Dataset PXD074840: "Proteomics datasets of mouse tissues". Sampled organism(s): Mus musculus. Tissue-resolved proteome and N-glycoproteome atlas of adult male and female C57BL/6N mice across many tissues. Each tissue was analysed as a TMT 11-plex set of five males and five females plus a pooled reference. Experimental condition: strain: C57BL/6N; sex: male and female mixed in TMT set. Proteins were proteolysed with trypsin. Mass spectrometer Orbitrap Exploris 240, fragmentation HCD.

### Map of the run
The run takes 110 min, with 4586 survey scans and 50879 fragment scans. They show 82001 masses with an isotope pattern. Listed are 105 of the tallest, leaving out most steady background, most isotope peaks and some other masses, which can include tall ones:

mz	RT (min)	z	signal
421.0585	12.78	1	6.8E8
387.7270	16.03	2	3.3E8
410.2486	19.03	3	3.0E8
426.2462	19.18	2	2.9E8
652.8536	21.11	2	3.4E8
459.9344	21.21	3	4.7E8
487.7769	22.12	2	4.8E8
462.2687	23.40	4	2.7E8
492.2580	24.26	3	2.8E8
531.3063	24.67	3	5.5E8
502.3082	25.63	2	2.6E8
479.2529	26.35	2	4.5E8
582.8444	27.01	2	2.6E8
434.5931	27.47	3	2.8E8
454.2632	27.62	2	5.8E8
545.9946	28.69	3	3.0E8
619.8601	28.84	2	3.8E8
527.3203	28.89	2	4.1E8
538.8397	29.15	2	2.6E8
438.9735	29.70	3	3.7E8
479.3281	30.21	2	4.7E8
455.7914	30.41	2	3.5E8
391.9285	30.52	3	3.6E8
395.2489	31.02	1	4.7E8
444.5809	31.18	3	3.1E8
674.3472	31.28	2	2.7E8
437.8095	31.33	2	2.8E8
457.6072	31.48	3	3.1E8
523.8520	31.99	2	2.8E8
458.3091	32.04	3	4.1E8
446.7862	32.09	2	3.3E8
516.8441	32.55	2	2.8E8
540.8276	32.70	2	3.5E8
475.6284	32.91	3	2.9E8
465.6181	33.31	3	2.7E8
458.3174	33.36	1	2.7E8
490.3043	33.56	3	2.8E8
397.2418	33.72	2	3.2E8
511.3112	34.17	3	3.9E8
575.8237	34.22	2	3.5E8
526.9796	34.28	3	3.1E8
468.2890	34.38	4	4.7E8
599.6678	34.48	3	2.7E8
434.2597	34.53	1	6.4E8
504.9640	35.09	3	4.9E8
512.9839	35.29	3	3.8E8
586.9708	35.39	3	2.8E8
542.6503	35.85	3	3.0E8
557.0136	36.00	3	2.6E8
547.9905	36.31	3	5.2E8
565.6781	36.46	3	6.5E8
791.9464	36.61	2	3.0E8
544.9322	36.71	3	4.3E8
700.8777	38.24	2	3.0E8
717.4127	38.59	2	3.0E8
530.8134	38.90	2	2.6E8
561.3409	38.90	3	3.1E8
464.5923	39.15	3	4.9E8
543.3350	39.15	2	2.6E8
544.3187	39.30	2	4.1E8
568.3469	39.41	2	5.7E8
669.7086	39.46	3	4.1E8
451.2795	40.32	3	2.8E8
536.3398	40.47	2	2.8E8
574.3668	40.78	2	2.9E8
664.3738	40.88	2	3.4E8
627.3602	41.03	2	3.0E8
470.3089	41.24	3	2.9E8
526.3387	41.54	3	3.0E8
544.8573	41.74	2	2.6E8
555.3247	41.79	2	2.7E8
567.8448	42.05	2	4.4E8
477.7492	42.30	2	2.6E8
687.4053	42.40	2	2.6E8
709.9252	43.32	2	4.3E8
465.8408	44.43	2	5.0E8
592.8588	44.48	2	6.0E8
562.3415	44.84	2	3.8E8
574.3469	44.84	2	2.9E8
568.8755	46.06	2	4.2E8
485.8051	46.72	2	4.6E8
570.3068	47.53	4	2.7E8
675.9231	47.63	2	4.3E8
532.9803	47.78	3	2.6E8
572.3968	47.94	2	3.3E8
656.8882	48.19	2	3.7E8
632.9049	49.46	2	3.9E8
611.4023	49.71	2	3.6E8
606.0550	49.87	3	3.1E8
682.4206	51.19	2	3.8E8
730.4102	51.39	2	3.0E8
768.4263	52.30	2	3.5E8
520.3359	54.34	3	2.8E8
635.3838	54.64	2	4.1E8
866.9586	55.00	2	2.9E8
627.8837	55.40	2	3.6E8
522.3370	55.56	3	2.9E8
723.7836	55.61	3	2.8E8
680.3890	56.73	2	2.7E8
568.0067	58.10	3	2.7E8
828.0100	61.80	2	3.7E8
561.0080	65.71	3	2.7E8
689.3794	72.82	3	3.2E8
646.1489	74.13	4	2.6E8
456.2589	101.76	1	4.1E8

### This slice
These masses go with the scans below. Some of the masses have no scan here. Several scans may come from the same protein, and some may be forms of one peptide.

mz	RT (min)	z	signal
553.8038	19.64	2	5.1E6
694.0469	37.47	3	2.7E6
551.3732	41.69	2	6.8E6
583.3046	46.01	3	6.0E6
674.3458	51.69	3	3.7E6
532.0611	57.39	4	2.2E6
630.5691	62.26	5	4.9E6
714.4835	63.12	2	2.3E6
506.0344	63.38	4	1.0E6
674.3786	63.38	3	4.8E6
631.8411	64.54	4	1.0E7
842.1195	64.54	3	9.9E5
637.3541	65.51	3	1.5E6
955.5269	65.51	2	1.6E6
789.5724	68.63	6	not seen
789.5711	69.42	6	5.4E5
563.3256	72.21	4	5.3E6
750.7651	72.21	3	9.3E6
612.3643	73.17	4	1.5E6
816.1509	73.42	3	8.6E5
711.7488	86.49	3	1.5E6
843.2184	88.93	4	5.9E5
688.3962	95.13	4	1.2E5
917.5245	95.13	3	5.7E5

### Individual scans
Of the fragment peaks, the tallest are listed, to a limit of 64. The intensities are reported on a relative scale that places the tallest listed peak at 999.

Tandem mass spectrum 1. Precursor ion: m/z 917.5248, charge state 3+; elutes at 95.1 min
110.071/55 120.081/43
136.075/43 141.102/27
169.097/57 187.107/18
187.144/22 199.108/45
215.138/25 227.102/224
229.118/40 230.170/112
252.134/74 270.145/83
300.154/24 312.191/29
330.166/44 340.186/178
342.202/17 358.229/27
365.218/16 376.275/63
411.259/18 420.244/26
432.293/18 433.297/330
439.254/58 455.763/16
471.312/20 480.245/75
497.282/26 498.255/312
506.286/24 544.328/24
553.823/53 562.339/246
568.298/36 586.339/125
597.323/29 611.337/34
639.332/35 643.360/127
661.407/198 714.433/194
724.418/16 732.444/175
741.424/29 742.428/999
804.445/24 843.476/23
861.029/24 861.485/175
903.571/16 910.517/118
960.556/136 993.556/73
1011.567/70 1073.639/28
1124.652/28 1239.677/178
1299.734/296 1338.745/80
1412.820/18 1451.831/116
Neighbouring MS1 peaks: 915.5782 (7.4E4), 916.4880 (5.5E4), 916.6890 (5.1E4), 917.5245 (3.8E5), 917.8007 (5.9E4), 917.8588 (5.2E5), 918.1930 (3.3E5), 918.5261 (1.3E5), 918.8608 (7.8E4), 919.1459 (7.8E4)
Best match: [+229.1629]-QLDGVPATIDVLPEIVEAVEGK[+229.1629] 0.99
Fragment annotation: 742.43 is b5 | 433.30 is y2 | 498.26 is internal PATID | 1299.73 is y10 | 562.34 is y3 | 227.10 is internal PE | 661.41 is y4 | 714.43 is y5-18 | 340.19 is internal LPE | 1239.68 is b10 | 732.44 is y5 | 861.49 is y6 | 960.56 is y7 | 643.36 is b4 | 586.34 is b3 | 910.52 is b7 | 1451.83 is b12 | 230.17 is intact tag | 270.15 is internal PAT | 1338.75 is b11 | 252.13 is internal PAT-18 | 993.56 is b8-18 | 1011.57 is b8 | 376.28 is y1 | 439.25 is internal VLPE | 169.10 is internal PA | 199.11 is internal PE-28 | 330.17 is internal TID | 229.12 is internal LD | 568.30 is internal PEIVE | 639.33 is internal PEIVEA | 597.32 is internal PATIDV | 1124.65 is b9 | 1073.64 is y8 | 141.10 is internal PA-28 | 358.23 is b1 | 215.14 is internal TI | 544.33 is y3-18 | 300.15 is internal VEA | 843.48 is y6-18 | 187.14 is internal TI-28 | 471.31 is b2 | 1412.82 is y11 | 342.20 is internal EIV | 724.42 is b5-18

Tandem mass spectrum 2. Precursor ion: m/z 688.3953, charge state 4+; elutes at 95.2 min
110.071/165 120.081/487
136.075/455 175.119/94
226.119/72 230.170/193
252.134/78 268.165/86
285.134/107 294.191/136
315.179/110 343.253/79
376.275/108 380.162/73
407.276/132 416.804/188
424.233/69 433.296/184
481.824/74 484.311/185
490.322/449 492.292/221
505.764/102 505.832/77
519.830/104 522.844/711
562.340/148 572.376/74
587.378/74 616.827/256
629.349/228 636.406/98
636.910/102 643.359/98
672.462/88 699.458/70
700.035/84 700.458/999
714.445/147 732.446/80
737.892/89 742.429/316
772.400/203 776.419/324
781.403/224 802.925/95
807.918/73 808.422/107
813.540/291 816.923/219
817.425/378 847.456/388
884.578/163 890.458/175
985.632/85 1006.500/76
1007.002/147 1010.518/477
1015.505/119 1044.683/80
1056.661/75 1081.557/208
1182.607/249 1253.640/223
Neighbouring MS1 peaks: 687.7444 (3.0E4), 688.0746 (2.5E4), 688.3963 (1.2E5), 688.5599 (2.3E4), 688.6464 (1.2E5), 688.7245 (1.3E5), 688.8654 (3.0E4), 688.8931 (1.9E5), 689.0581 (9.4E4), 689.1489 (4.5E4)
The same neutral mass as scan 1, at another charge and at about the same time. Shared peaks include scan 1's b4, b5, y1, y2, y3 and y5.
Best match: [+229.1629]-QLDGVPATIDVLPEIVEAVEGK[+229.1629] 0.90
Fragment annotation: 742.43 is b5 | 230.17 is intact tag | 433.30 is y2 | 562.34 is y3 | 376.28 is y1 | 643.36 is b4 | 732.45 is y5

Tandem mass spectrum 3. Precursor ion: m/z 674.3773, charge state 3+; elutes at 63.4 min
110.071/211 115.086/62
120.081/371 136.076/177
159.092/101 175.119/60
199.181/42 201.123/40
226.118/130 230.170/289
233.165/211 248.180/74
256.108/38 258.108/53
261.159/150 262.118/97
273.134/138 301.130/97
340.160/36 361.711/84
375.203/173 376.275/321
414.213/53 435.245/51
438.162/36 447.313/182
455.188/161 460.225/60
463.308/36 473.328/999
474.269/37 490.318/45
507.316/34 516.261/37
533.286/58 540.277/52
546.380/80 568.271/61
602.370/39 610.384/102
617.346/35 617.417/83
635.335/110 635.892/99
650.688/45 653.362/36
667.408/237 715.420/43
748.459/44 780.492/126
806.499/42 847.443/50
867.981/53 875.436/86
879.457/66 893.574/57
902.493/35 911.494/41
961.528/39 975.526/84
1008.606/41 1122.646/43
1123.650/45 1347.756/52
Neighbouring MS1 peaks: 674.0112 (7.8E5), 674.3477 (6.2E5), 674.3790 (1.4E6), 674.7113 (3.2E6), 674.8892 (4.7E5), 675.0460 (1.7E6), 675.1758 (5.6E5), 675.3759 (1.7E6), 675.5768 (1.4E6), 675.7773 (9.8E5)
Best match: LFNWIPQNDLLGHPK[+229.1629] 0.99
Fragment annotation: 473.33 is y2 | 120.08 is imm(F) | 376.28 is y1 | 230.17 is intact tag | 667.41 is y4 | 110.07 is imm(H) | 233.17 is a2 | 375.20 is b3 | 455.19 is internal PQND | 261.16 is b2 | 273.13 is internal NW-28 | 226.12 is internal PQ | 780.49 is y5 | 610.38 is y3 | 159.09 is imm(W) | 301.13 is internal NW | 262.12 is internal FN | 568.27 is internal PQNDL | 893.57 is y6 | 414.21 is internal NWI | 1347.76 is y10 | 1123.65 is y8 M+1 | 1122.65 is y8 | 1008.61 is y7 | 340.16 is internal PQN | 617.35 is y9-17^2

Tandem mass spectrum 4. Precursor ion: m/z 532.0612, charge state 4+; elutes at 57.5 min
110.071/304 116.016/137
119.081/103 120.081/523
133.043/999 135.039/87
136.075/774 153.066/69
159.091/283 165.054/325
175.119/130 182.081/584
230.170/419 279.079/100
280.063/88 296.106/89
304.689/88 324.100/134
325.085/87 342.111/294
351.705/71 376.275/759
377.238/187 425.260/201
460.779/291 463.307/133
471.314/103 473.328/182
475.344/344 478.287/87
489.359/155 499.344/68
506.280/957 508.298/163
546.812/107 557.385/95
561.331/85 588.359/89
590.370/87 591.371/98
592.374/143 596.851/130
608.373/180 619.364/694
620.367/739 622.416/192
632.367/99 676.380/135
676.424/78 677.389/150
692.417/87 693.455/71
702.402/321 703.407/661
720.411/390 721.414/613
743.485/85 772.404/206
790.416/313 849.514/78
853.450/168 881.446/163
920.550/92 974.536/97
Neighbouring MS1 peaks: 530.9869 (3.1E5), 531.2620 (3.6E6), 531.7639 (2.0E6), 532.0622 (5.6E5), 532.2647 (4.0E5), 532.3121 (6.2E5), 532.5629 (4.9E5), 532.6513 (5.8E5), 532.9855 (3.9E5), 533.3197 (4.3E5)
Best match: [+229.1629]-LQHIQAPLSWTLVRPH 0.30; another sequence or form 0.70
Fragment annotation: 230.17 is intact tag | 702.40 is b10^2 | 110.07 is imm(H) | 460.78 is b6^2 | 159.09 is imm(W) | 425.26 is b5^2 | 608.37 is b3 | 508.30 is y4 | 471.31 is b2 | 920.55 is b6 | 304.69 is b3^2 | 849.51 is b5

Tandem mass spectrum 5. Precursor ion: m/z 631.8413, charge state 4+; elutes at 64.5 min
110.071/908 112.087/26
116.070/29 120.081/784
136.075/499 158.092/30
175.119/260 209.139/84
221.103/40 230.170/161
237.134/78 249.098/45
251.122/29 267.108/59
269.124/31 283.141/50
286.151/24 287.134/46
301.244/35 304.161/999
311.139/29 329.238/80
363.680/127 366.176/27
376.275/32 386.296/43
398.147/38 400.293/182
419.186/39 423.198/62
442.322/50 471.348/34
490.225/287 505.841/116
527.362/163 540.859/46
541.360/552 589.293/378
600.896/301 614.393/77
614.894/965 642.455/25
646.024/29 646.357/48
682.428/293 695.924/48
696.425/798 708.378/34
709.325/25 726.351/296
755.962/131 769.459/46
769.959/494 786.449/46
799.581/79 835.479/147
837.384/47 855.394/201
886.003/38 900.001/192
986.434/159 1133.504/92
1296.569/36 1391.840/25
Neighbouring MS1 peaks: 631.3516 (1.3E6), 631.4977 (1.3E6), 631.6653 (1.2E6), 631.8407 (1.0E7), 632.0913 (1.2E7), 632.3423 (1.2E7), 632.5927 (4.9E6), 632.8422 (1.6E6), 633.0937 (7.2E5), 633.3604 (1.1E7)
Best match: [+229.1629]-VLK[+229.1629]PGGAFYFMEHVADER 0.99
Fragment annotation: 304.16 is y2 | 614.89 is b8^2 | 110.07 is imm(H) | 696.43 is b9^2 | 120.08 is imm(F) | 541.36 is b7^2 | 136.08 is imm(Y) | 769.96 is b10^2 | 589.29 is y5 | 726.35 is y6 | 490.23 is y4 | 175.12 is y1 | 855.39 is y7 | 900.00 is b12^2 | 400.29 is b3^2 | 230.17 is intact tag | 986.43 is y8 | 835.48 is b11^2 | 363.68 is y6^2 | 505.84 is b6^2 | 1133.50 is y9 | 209.14 is internal HV-28 | 329.24 is b1 | 799.58 is b3 | 237.13 is internal HV | 423.20 is internal HVAD | 267.11 is internal EH | 283.14 is internal PGGA | 442.32 is b2 | 646.36 is b13^3 M+1 | 837.38 is y7-18 | 287.13 is y2-17 | 249.10 is internal EH-18 | 419.19 is y3 | 398.15 is internal MEH | 1296.57 is y10 | 301.24 is a1 | 471.35 is internal LK[+229.1629] | 158.09 is y1-17 | 311.14 is internal FY | 646.02 is b13^3 | 366.18 is internal EHV | 112.09 is imm(R-17) | 709.33 is y6-17 | 1391.84 is b9 | 286.15 is y2-18

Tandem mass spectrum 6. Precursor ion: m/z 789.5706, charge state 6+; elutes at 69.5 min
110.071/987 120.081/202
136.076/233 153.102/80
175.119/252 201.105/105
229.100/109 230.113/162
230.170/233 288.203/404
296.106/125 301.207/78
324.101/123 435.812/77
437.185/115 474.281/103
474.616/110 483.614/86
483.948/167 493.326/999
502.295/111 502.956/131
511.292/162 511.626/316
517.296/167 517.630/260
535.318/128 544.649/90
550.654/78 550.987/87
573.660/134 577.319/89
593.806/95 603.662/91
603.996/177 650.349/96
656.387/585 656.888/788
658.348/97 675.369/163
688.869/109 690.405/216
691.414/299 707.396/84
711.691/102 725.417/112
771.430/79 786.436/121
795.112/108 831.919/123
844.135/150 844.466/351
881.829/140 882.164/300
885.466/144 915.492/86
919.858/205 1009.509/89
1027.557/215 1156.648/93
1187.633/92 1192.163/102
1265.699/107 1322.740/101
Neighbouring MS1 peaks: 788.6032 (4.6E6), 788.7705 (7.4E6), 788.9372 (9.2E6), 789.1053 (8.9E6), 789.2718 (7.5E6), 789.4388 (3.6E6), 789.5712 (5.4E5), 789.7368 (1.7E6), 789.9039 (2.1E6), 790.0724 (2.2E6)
Best match: [+229.1629]-AFITHGGTN[+0.9840]GIYEAIYHGVPMVGVPMLGDQPHNIAHMEAK[+229.1629] 0.80; another sequence or form 0.20
Fragment annotation: 110.07 is imm(H) | 230.17 is intact tag | 136.08 is imm(Y) | 120.08 is imm(F) | 831.92 is b14^2 | 688.87 is y10^2 | 711.69 is b18^3 | 650.35 is b11^2 | 593.81 is b10^2 | 1009.51 is y16^2 | 915.49 is y6 | 707.40 is y4 | 301.21 is b1

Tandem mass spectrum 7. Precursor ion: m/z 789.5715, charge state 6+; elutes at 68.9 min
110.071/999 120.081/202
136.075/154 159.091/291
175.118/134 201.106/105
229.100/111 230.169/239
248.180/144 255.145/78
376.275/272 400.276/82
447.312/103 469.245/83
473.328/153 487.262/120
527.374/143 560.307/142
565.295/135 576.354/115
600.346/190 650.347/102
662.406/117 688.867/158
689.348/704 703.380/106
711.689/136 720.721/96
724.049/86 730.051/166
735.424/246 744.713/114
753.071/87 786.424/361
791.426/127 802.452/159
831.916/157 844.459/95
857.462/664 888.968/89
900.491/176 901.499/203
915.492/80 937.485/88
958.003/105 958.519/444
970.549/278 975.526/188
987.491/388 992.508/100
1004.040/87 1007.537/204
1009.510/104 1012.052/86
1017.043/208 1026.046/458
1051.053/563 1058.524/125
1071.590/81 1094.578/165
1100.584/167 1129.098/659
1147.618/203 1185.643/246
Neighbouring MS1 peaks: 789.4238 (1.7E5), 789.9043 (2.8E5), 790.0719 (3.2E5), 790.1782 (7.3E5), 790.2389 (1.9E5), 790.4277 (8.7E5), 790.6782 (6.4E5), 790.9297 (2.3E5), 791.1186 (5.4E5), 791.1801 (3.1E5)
Best match: [+229.1629]-AFITHGGTN[+0.9840]GIYEAIYHGVPMVGVPMLGDQPHNIAHMEAK[+229.1629] 0.75; another sequence or form 0.25
Fragment annotation: 110.07 is imm(H) | 376.28 is y1 | 230.17 is intact tag | 120.08 is imm(F) | 688.87 is y10^2 | 831.92 is b14^2 | 136.08 is imm(Y) | 711.69 is b18^3 | 565.30 is b9^2 | 1058.52 is b18-17^2 | 662.41 is b4 | 576.35 is y3 | 744.71 is b19^3 | 1009.51 is y16^2 | 447.31 is y2 | 650.35 is b11^2 | 844.46 is y5 | 915.49 is y6

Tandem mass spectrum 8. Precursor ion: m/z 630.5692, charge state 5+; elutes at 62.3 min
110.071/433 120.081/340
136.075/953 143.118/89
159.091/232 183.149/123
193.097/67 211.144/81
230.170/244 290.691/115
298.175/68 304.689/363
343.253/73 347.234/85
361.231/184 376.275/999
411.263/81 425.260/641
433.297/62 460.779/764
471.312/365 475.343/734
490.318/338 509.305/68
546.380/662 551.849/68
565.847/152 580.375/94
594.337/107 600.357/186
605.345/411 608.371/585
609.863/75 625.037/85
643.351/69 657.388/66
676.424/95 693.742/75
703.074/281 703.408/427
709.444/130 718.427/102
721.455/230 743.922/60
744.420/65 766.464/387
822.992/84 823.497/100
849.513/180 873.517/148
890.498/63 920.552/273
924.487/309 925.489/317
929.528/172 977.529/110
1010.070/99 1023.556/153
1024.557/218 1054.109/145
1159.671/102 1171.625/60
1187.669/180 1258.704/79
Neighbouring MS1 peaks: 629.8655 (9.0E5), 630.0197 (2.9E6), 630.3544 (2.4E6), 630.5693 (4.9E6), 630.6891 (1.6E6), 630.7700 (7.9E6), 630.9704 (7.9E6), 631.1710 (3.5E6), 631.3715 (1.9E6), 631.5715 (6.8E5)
Best match: [+229.1629]-LQHIQAPLSWTLVRPHIYGYAVK[+229.1629] 0.99
Fragment annotation: 376.28 is y1 | 136.08 is imm(Y) | 460.78 is b6^2 | 475.34 is y2 | 546.38 is y3 | 425.26 is b5^2 | 608.37 is b3 | 110.07 is imm(H) | 703.41 is b16^3 M+1 | 766.46 is y5 | 471.31 is b2 | 304.69 is b3^2 | 703.07 is b16^3 | 920.55 is b6 | 230.17 is intact tag | 159.09 is imm(W) | 721.46 is b4 | 600.36 is b9-18^2 | 361.23 is b4^2 | 849.51 is b5 | 929.53 is y6 | 565.85 is b8^2 | 873.52 is y13^2 | 1054.11 is b16^2 | 709.44 is y4 | 183.15 is internal PL-28 | 823.50 is y12^2 M+1 | 1010.07 is y15^2 | 580.38 is a3 | 625.04 is b14^3 | 822.99 is y12^2 | 211.14 is internal PL | 343.25 is b1 | 298.18 is internal PLS | 509.31 is b7^2 | 657.39 is b15^3 | 744.42 is b11-17^2 | 743.92 is b11-18^2
Likely interfering peptide: [+229.1629]-LTYSTEVFLDGGK[+229.1629] (3+, m/z 630.02): 433.30 is y2 | 490.32 is y3 | 605.35 is y4 | 718.43 is y5 | 924.49 is b6 | 1023.56 is b7

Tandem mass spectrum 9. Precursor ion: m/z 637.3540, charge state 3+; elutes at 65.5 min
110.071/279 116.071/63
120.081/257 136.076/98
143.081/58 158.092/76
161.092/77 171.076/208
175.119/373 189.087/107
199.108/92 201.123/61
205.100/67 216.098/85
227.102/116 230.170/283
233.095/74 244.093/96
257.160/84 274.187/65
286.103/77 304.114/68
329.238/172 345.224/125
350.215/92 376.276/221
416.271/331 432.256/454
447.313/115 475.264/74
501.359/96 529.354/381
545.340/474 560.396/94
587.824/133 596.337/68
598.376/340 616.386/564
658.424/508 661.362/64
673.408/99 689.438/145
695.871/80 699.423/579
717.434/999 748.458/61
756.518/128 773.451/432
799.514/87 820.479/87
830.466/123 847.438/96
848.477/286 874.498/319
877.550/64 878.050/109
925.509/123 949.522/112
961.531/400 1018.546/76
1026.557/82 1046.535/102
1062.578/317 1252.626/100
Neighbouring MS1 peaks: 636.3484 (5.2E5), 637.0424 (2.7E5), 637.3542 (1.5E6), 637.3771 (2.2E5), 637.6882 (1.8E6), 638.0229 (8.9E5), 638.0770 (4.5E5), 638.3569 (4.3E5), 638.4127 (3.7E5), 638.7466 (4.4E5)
Best match: [+229.1629]-VSISTMTSTDLLSAVR 0.99
Fragment annotation: 717.43 is b5 | 699.42 is b5-18 | 616.39 is b4 | 658.42 is y6 | 545.34 is y5 | 432.26 is y4 | 773.45 is y7 | 961.53 is y9 | 529.35 is b3 | 175.12 is y1 | 598.38 is b4-18 | 416.27 is b2 | 874.50 is y8 | 1062.58 is y10 | 848.48 is b6 | 230.17 is intact tag | 171.08 is internal ST-18 | 329.24 is b1 | 689.44 is a5 | 345.22 is y3 | 830.47 is b6-18 | 949.52 is b7 | 189.09 is internal ST | 1252.63 is b10 | 501.36 is a3 | 820.48 is a6 | 257.16 is y2-17 | 161.09 is internal ST-28 | 286.10 is internal STD-18 | 1018.55 is b8-18 | 158.09 is y1-17 | 233.10 is internal TM | 304.11 is internal STD | 205.10 is internal TM-28 | 274.19 is y2 | 201.12 is internal SI

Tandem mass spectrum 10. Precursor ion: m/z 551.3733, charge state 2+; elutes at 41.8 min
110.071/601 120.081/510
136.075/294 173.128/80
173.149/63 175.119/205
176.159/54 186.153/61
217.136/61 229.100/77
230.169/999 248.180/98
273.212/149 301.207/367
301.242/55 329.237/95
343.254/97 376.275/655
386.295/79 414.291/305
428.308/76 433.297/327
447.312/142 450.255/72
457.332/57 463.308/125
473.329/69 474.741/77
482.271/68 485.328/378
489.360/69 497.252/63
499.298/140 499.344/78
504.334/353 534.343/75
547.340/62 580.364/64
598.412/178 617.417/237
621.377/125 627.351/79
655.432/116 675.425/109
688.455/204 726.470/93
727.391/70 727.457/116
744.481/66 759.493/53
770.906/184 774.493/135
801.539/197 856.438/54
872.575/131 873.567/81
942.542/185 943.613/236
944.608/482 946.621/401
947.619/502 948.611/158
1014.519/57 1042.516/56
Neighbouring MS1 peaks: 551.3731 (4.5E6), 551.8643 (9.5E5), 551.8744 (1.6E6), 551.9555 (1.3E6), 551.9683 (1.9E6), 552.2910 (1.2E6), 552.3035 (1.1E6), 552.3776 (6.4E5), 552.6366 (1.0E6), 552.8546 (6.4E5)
Best match: [+229.1629]-ALALGAK[+229.1629] 0.50; [+229.1629]-ALAIGAK[+229.1629] 0.50
The I/L forms fit the peaks equally well.
Fragment annotation (first sequence): 230.17 is intact tag | 376.28 is y1 | 485.33 is b3 | 301.21 is b1 | 504.33 is y3 | 414.29 is b2 | 617.42 is y4 | 688.46 is y5 | 801.54 is y6 | 598.41 is b4 | 273.21 is a1 | 447.31 is y2 | 655.43 is b5 | 726.47 is b6 | 386.30 is a2 | 457.33 is a3

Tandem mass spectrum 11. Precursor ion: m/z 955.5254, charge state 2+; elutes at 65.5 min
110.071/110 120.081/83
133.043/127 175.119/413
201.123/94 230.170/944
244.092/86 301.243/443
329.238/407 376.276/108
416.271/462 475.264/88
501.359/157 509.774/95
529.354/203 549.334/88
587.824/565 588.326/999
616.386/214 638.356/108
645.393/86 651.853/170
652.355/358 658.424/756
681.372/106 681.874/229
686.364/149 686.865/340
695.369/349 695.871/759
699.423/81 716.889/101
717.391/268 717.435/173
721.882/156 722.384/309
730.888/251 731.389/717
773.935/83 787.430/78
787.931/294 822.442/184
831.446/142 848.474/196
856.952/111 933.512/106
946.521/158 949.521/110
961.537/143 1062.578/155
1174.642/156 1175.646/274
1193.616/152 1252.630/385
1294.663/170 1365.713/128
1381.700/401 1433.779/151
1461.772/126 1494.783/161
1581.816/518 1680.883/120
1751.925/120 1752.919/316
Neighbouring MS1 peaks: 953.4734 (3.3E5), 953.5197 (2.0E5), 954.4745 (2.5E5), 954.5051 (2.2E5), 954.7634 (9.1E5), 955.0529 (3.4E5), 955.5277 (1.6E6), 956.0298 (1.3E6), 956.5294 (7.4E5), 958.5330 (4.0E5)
The same neutral mass as scan 9, at another charge and at about the same time. The peaks in common include that scan's b5, b6, b7, b10, y1, y6, y9 and y10.
Best match: [+229.1629]-VSISTMTSTDLLSAVR 0.99
Fragment annotation: 230.17 is intact tag | 658.42 is y6 | 1581.82 is y15 | 416.27 is b2 | 301.24 is a1 | 175.12 is y1 | 329.24 is b1 | 1381.70 is y13 | 1252.63 is b10 | 616.39 is b4 | 529.35 is b3 | 848.47 is b6 | 717.44 is b5 | 1294.66 is y12 | 1494.78 is y14 | 946.52 is parent-18^2 | 501.36 is a3 | 1062.58 is y10 | 1193.62 is y11 | 961.54 is y9 | 1365.71 is b11 | 949.52 is b7 | 699.42 is b5-18

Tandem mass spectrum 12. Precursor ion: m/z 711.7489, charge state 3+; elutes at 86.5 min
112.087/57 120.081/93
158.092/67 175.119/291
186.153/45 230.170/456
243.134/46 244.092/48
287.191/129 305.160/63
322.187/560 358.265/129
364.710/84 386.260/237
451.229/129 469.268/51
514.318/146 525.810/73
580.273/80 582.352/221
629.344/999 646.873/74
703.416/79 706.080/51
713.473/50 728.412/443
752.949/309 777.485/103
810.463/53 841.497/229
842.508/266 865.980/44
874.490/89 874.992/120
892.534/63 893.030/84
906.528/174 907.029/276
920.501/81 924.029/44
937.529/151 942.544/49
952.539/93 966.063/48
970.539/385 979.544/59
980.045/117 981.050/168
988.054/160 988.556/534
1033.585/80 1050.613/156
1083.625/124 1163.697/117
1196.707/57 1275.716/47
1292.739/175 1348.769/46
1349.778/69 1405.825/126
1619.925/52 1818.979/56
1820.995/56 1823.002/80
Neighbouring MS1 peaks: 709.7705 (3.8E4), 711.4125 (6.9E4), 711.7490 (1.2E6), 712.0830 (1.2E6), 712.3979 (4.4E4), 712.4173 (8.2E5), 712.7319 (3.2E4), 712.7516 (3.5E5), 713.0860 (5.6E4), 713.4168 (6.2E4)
Best match: [+229.1629]-GVQDVLEILK[+229.1629]EEFR 0.99
Fragment annotation: 629.34 is b4 | 322.19 is y2 | 230.17 is intact tag | 728.41 is b5 | 970.54 is b7 | 752.95 is y10^2 | 175.12 is y1 | 907.03 is b12^2 M+1 | 386.26 is b2 | 841.50 is b6 | 582.35 is y7^2 | 1292.74 is y8 | 906.53 is b12^2 | 1050.61 is y6 | 937.53 is y5 | 514.32 is b3 | 358.27 is a2 | 287.19 is b1 | 451.23 is y3 | 1405.83 is y9 | 1083.63 is b8 | 874.99 is y12^2 M+1 | 1163.70 is y7 | 777.49 is b10^2 | 120.08 is imm(F) | 874.49 is y12^2 | 920.50 is y5-17 | 580.27 is y4 | 1033.59 is y6-17 | 703.42 is y9^2 | 646.87 is y8^2 | 525.81 is y6^2 | 158.09 is y1-17 | 305.16 is y2-17 | 1196.71 is b9 | 112.09 is imm(R-17) | 810.46 is y11^2 | 1619.93 is y11 | 469.27 is y5^2 | 713.47 is internal EILK[+229.1629] | 942.54 is a7 | 244.09 is internal QD | 1275.72 is y8-17 | 243.13 is internal LE | 924.03 is y13^2 | 865.98 is y12-17^2

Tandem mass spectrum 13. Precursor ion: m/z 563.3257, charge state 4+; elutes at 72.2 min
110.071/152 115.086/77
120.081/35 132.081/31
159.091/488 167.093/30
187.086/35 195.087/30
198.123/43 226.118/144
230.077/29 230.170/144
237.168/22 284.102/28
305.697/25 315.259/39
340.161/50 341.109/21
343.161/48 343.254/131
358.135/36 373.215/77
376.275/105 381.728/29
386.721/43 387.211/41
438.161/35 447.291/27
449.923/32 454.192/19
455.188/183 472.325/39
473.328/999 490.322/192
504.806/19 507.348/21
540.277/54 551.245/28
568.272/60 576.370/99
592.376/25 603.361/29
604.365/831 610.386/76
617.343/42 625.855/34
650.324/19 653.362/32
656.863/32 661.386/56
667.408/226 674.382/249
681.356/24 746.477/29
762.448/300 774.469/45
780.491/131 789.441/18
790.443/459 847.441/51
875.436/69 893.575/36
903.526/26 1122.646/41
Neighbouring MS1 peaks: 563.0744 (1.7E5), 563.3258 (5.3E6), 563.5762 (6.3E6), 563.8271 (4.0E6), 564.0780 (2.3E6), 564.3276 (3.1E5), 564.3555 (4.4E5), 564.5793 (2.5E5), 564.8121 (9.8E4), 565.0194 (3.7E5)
Relative to scan 3, the neutral mass is about 229.16 Da heavier. The peaks in common include scan 3's y1, y2, y3, y4, y5, y6 and y8. Moved by the same mass: that scan's b2 to 490.32, b3 to 604.37.
Best match: [+229.1629]-LFNWIPQNDLLGHPK[+229.1629] 0.99
Fragment annotation: 473.33 is y2 | 604.37 is b3 | 159.09 is imm(W) | 790.44 is b4 | 762.45 is a4 | 674.38 is y10^2 | 667.41 is y4 | 490.32 is b2 | 455.19 is internal PQND | 110.07 is imm(H) | 226.12 is internal PQ | 230.17 is intact tag | 343.25 is b1 | 780.49 is y5 | 376.28 is y1 | 576.37 is a3 | 610.39 is y3 | 568.27 is internal PQNDL | 340.16 is internal PQN | 343.16 is internal NDL | 198.12 is internal PQ-28 | 617.34 is y9-17^2 | 1122.65 is y8 | 315.26 is a1 | 358.14 is internal QND | 893.58 is y6 | 120.08 is imm(F) | 625.86 is y9^2 | 449.92 is y10^3 | 195.09 is internal GH | 167.09 is internal GH-28 | 230.08 is internal ND | 447.29 is y6^2 | 903.53 is b5 | 592.38 is y3-18 | 305.70 is y3^2 | 681.36 is internal PQNDLL | 237.17 is y2^2 | 504.81 is y7^2

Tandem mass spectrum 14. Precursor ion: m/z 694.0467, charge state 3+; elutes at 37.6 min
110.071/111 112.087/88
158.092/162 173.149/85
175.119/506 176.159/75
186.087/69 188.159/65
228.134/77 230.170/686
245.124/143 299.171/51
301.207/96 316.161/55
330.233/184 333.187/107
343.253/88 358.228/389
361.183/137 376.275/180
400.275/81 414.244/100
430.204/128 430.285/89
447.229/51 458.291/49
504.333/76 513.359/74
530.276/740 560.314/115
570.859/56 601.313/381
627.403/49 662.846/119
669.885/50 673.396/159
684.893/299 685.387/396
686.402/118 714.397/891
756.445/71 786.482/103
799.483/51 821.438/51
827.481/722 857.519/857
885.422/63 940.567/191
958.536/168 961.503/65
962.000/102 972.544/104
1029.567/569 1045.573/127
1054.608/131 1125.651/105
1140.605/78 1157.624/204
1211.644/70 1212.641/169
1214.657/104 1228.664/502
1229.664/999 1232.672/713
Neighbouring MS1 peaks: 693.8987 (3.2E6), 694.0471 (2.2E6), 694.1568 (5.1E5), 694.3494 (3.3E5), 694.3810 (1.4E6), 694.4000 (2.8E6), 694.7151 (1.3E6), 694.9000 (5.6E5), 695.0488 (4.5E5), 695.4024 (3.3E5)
Best match: [+229.1629]-AVINEPSYK[+229.1629]ENAMR 0.90
Fragment annotation: 230.17 is intact tag | 175.12 is y1 | 158.09 is y1-17 | 662.85 is y9^2 | 301.21 is b1 | 112.09 is imm(R-17) | 400.28 is b2 | 1140.61 is y7 | 513.36 is b3 | 756.45 is b5 | 627.40 is b4
Likely interfering peptide: [+229.1629]-QGDAIIINASR (2+, m/z 693.90): 333.19 is y3 | 447.23 is y4 | 530.28 is b3 | 560.31 is y5 | 601.31 is b4 | 673.40 is y6 | 714.40 is b5 | 786.48 is y7 | 827.48 is b6 | 857.52 is y8 | 940.57 is b7 | 972.54 is y9 | 1029.57 is y10 | 1054.61 is b8 | 1125.65 is b9

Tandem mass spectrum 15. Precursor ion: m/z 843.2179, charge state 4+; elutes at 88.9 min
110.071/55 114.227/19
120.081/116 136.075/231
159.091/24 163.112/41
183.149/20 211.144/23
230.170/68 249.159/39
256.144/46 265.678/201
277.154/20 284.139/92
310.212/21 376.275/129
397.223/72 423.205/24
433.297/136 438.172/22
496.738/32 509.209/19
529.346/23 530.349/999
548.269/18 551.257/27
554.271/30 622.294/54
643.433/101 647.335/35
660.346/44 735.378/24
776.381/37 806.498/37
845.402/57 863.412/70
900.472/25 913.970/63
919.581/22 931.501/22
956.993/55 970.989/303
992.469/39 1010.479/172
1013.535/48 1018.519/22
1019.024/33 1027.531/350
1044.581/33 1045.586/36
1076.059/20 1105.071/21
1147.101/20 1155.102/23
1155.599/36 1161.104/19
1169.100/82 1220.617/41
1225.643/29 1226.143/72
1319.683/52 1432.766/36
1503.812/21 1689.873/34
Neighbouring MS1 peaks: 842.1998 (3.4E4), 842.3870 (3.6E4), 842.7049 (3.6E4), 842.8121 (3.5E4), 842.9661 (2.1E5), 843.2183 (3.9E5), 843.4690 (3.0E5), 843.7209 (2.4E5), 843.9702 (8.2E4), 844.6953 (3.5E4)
Best match: [+229.1629]-GC[+57.0215]TVESFPLVIAGEHNIPWLLYLPGK[+229.1629] via the M+1 peak 0.99
Fragment annotation: 530.35 is y3 | 1027.53 is b17^2 | 970.99 is b16^2 | 136.08 is imm(Y) | 265.68 is y3^2 | 1010.48 is b7 | 433.30 is y2 | 376.28 is y1 | 120.08 is imm(F) | 643.43 is y4 | 284.14 is internal PW | 1169.10 is b19^2 | 397.22 is internal IPW | 1226.14 is b20^2 M+1 | 863.41 is b6 | 230.17 is intact tag | 913.97 is b15^2 | 845.40 is b6-18 | 110.07 is imm(H) | 1319.68 is b10 | 256.14 is internal PW-28 | 1220.62 is b9 | 249.16 is internal LY-28 | 992.47 is b7-18 | 806.50 is y5 | 776.38 is b5 | 1432.77 is b11 | 647.34 is b4 | 1689.87 is b14 | 1019.02 is b17-17^2 | 1225.64 is b20^2 | 159.09 is imm(W) | 211.14 is internal PL | 919.58 is y6 | 1018.52 is b17-18^2 | 438.17 is internal GEHN | 310.21 is internal PLV | 1503.81 is b12 | 277.15 is internal LY | 1076.06 is b18^2 | 183.15 is internal PL-28 | 548.27 is b3

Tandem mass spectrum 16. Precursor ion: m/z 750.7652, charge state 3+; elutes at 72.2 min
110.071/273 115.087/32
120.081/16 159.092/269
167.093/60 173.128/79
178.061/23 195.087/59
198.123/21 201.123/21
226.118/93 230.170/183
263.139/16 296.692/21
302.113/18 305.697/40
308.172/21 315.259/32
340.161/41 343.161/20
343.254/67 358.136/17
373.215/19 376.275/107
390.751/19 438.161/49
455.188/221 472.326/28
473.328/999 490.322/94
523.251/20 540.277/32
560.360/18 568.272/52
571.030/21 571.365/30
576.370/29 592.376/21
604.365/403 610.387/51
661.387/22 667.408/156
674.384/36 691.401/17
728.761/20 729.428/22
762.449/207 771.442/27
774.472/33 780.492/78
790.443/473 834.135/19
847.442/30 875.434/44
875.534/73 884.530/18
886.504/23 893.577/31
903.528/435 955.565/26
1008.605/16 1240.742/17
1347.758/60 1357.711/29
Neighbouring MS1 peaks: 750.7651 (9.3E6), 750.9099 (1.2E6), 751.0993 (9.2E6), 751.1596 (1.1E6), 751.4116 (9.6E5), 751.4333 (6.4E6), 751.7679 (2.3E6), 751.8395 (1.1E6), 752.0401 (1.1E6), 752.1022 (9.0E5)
The same neutral mass as scan 13, at another charge and at about the same time. Recurring here: that scan's y1, y2, y3, y3^2, y4, y5, y6 and y10^2.
Best match: [+229.1629]-LFNWIPQNDLLGHPK[+229.1629] 0.99
Fragment annotation: 473.33 is y2 | 790.44 is b4 | 903.53 is b5 | 604.37 is b3 | 110.07 is imm(H) | 159.09 is imm(W) | 455.19 is internal PQND | 762.45 is a4 | 230.17 is intact tag | 667.41 is y4 | 376.28 is y1 | 490.32 is b2 | 226.12 is internal PQ | 780.49 is y5 | 875.53 is a5 | 343.25 is b1 | 1347.76 is y10 | 167.09 is internal GH-28 | 195.09 is internal GH | 568.27 is internal PQNDL | 610.39 is y3 | 340.16 is internal PQN | 305.70 is y3^2 | 674.38 is y10^2 | 315.26 is a1 | 893.58 is y6 | 576.37 is a3 | 1357.71 is b9 | 886.50 is b5-17 | 308.17 is internal LGH | 198.12 is internal PQ-28 | 592.38 is y3-18 | 343.16 is internal NDL | 390.75 is y5^2 | 358.14 is internal QND | 120.08 is imm(F) | 1008.61 is y7

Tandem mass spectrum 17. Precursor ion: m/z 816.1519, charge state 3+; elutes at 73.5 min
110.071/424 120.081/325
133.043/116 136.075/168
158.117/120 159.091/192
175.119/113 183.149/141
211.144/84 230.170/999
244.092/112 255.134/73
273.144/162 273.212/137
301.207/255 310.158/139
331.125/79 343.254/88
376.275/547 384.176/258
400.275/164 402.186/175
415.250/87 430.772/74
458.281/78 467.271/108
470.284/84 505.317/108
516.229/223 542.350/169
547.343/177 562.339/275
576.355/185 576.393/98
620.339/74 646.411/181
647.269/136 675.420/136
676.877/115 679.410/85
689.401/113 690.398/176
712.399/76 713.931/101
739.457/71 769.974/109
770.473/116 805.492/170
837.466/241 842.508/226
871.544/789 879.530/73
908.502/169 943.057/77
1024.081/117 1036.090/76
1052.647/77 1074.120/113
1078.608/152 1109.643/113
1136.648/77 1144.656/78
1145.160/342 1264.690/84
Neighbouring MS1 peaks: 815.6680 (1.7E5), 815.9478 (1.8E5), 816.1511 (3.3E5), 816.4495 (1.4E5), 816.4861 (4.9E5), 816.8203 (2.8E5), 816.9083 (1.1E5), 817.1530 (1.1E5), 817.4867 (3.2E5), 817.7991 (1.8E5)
Best match: [+229.1629]-AVFVGRPIIWGLAFQGEK[+229.1629] 0.99
Fragment annotation: 230.17 is intact tag | 376.28 is y1 | 120.08 is imm(F) | 562.34 is y3 | 301.21 is b1 | 837.47 is y5 | 842.51 is b6-17 | 159.09 is imm(W) | 646.41 is b4 | 547.34 is b3 | 690.40 is y4 | 805.49 is b13^2 | 908.50 is y6 | 400.28 is b2 | 1078.61 is y8 | 273.21 is a1 | 1024.08 is y16^2 | 770.47 is b12^2 M+1 | 769.97 is b12^2 | 505.32 is y2 | 1264.69 is y9 | 470.28 is b7-17^2 | 943.06 is b15^2 | 1052.65 is b8-17 | 1036.09 is b17^2

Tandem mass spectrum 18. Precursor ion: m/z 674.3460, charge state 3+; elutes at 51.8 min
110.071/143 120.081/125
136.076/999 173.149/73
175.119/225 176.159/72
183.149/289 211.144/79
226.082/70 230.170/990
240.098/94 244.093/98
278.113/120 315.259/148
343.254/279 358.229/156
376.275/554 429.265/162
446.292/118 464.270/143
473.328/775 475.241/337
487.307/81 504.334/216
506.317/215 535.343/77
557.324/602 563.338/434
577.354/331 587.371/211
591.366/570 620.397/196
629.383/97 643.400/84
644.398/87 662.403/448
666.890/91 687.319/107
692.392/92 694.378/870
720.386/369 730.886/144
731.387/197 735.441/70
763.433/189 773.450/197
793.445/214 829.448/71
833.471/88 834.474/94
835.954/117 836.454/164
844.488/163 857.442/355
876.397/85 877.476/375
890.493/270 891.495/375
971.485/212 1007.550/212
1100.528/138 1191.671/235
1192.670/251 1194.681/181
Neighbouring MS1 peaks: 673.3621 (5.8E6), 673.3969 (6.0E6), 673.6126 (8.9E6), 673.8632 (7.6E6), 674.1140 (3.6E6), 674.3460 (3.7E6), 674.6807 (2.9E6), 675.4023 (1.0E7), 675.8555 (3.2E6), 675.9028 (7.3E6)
Best match: [+229.1629]-FSVMYNEQMASQK[+229.1629] 0.99
Fragment annotation: 136.08 is imm(Y) | 230.17 is intact tag | 694.38 is b4 | 591.37 is y3 | 376.28 is y1 | 662.40 is y4 | 563.34 is b3 | 857.44 is b5 | 504.33 is y2 | 793.45 is y5 | 971.49 is b6 | 464.27 is b2 | 1100.53 is b7 | 120.08 is imm(F) | 644.40 is y4-18 | 487.31 is y2-17 | 535.34 is a3 | 829.45 is a5
Likely interfering peptide: [+229.1629]-QAQYLGMPINGPFK[+229.1629]PDHYR (4+, m/z 673.36): 175.12 is y1 | 429.27 is b2 | 475.24 is y3 | 557.32 is b3 | 687.32 is y5 | 720.39 is b4 | 833.47 is b5 | 890.49 is b6

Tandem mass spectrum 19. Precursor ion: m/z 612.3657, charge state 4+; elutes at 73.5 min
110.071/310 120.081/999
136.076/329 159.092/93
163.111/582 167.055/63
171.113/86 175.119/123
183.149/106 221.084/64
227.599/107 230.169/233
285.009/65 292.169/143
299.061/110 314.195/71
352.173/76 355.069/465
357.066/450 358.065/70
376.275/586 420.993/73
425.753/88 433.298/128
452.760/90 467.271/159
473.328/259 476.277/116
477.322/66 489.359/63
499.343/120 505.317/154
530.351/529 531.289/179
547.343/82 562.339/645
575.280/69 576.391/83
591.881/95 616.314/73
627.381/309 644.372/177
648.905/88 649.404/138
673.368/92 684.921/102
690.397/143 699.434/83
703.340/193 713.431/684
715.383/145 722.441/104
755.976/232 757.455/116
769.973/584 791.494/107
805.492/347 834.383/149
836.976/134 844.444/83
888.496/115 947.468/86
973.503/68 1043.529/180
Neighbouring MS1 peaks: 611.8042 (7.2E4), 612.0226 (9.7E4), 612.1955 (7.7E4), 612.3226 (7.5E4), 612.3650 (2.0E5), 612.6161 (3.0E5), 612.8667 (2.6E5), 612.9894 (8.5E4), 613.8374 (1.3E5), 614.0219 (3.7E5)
Same neutral mass as scan 17, at another charge and at about the same time. Shared peaks include that scan's b3, b12^2, b13^2, y1, y2, y3 and y4.
Best match: [+229.1629]-AVFVGRPIIWGLAFQGEK[+229.1629] 0.99
Fragment annotation: 120.08 is imm(F) | 713.43 is b11^2 | 562.34 is y3 | 376.28 is y1 | 769.97 is b12^2 | 805.49 is b13^2 | 230.17 is intact tag | 531.29 is y8-17^2 | 505.32 is y2 | 690.40 is y4 | 684.92 is b10^2 | 591.88 is b9^2 | 159.09 is imm(W) | 673.37 is y4-17 | 547.34 is b3

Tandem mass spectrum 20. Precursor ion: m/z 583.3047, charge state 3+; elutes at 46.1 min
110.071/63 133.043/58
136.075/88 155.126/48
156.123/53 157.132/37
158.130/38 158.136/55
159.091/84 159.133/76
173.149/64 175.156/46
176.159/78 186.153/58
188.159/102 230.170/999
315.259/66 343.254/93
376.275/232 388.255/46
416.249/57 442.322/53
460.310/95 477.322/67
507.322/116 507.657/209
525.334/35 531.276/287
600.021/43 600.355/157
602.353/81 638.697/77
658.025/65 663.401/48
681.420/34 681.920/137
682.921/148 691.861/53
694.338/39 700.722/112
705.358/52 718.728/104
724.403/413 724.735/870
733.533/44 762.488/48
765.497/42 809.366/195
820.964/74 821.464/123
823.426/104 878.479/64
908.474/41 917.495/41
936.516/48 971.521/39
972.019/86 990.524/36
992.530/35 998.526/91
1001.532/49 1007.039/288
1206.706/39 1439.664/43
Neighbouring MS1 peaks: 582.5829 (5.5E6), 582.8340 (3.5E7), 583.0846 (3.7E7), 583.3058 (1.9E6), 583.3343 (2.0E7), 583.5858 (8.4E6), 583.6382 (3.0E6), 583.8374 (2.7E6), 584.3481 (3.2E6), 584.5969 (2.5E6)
Best match: [+229.1629]-LVC[+57.0215]ISDYEQHVR 0.90
Fragment annotation: 230.17 is intact tag | 343.25 is b1 | 136.08 is imm(Y) | 602.35 is b3 | 315.26 is a1 | 110.07 is imm(H) | 133.04 is imm(C(cam)) | 442.32 is b2 | 917.50 is b6 | 694.34 is y11-18^2

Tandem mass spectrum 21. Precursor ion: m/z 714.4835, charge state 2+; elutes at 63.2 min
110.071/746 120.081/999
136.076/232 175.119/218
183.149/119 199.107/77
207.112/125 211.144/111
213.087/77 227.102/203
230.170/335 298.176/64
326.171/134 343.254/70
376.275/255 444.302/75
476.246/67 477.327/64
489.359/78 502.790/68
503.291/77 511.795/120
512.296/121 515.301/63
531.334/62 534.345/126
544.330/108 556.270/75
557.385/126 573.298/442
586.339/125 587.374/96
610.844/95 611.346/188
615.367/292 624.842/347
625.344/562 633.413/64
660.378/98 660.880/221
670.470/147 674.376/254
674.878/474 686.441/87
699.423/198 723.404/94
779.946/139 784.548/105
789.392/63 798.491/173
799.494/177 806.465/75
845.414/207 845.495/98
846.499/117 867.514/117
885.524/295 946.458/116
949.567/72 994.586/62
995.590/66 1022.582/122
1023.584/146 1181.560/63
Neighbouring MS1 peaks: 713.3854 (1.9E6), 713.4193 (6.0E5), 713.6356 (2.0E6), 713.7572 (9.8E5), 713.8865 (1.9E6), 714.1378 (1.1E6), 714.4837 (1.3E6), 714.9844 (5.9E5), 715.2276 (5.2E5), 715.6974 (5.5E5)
Best match: [+229.1629]-LTSLPIVVK[+229.1629] 0.90
Fragment annotation: 230.17 is intact tag | 376.28 is y1 | 670.47 is y4-17 | 557.39 is y3-17 | 784.55 is y5 | 444.30 is b2 | 343.25 is b1 | 531.33 is b3
Likely interfering peptide: [+229.1629]-VGEALVSHPEVPLISFTGSQPTAER (4+, m/z 713.38): 175.12 is y1 | 476.25 is y4 | 515.30 is b3 | 573.30 is y5 | 586.34 is b4 | 699.42 is b5 | 798.49 is b6 | 845.41 is y8 | 885.52 is b7 | 946.46 is y9 | 1022.58 is b8

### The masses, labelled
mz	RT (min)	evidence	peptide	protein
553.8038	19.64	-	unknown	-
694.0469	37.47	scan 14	[+229.1629]-AVINEPSYK[+229.1629]ENAMR	Ugt2a3
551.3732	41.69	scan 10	[+229.1629]-ALALGAK[+229.1629] (I or L uncertain)	Hao1 (or a close relative)
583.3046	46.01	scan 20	[+229.1629]-LVC[+57.0215]ISDYEQHVR	Hao1
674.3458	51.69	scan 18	[+229.1629]-FSVMYNEQMASQK[+229.1629]	Tmt1a
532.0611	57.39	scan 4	[+229.1629]-LQHIQAPLSWTLVRPH (only a guess)	Tmt1a, if the peptide is right
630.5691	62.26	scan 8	[+229.1629]-LQHIQAPLSWTLVRPHIYGYAVK[+229.1629]	Tmt1a
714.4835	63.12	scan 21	[+229.1629]-LTSLPIVVK[+229.1629]	Hao1
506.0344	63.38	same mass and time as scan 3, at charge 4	LFNWIPQNDLLGHPK[+229.1629]	Ugt2a3
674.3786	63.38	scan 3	LFNWIPQNDLLGHPK[+229.1629]	Ugt2a3
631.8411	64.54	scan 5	[+229.1629]-VLK[+229.1629]PGGAFYFMEHVADER	Tmt1a
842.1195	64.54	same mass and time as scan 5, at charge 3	[+229.1629]-VLK[+229.1629]PGGAFYFMEHVADER	Tmt1a
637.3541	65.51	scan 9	[+229.1629]-VSISTMTSTDLLSAVR	Ugt2a3
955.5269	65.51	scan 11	[+229.1629]-VSISTMTSTDLLSAVR	Ugt2a3
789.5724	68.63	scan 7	[+229.1629]-AFITHGGTN[+0.9840]GIYEAIYHGVPMVGVPMLGDQPHNIAHMEAK[+229.1629] (uncertain)	Ugt2a3, if the peptide is right
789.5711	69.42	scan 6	[+229.1629]-AFITHGGTN[+0.9840]GIYEAIYHGVPMVGVPMLGDQPHNIAHMEAK[+229.1629] (uncertain)	Ugt2a3, if the peptide is right
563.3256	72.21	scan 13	[+229.1629]-LFNWIPQNDLLGHPK[+229.1629]	Ugt2a3
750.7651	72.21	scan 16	[+229.1629]-LFNWIPQNDLLGHPK[+229.1629]	Ugt2a3
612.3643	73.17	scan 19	[+229.1629]-AVFVGRPIIWGLAFQGEK[+229.1629]	Hao1
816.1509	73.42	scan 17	[+229.1629]-AVFVGRPIIWGLAFQGEK[+229.1629]	Hao1
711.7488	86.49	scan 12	[+229.1629]-GVQDVLEILK[+229.1629]EEFR	Hao1
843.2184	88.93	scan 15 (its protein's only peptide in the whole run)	[+229.1629]-GC[+57.0215]TVESFPLVIAGEHNIPWLLYLPGK[+229.1629] via the M+1 peak	Ggact (rests on one peptide)
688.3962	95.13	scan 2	[+229.1629]-QLDGVPATIDVLPEIVEAVEGK[+229.1629]	Hao1
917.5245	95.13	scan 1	[+229.1629]-QLDGVPATIDVLPEIVEAVEGK[+229.1629]	Hao1

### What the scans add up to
- Scans 1, 2, 10, 12, 17, 19, 20 and 21: 6 peptides of 2-Hydroxyacid oxidase 1 (Hao1, Q9WU19). These scans cover residues 5-16, 228-236, 264-285 and 303-341 of its 370 residues. 1 of the peptides could also come from a close relative.
- Scans 3, 9, 11, 13, 14 and 16: 3 peptides of UDP-glucuronosyltransferase 2A3 (Ugt2a3, Q8BWQ1). These scans cover residues 353-367 and 415-444 of its 534 residues. Scans 6 and 7 may belong here too.
- Scans 5, 8 and 18: 3 peptides of Methyltransferase like 7A1 (Tmt1a, Q8C6B0). These scans cover residues 43-55, 163-180 and 222-244 of its 244 residues. Scan 4 may belong here too.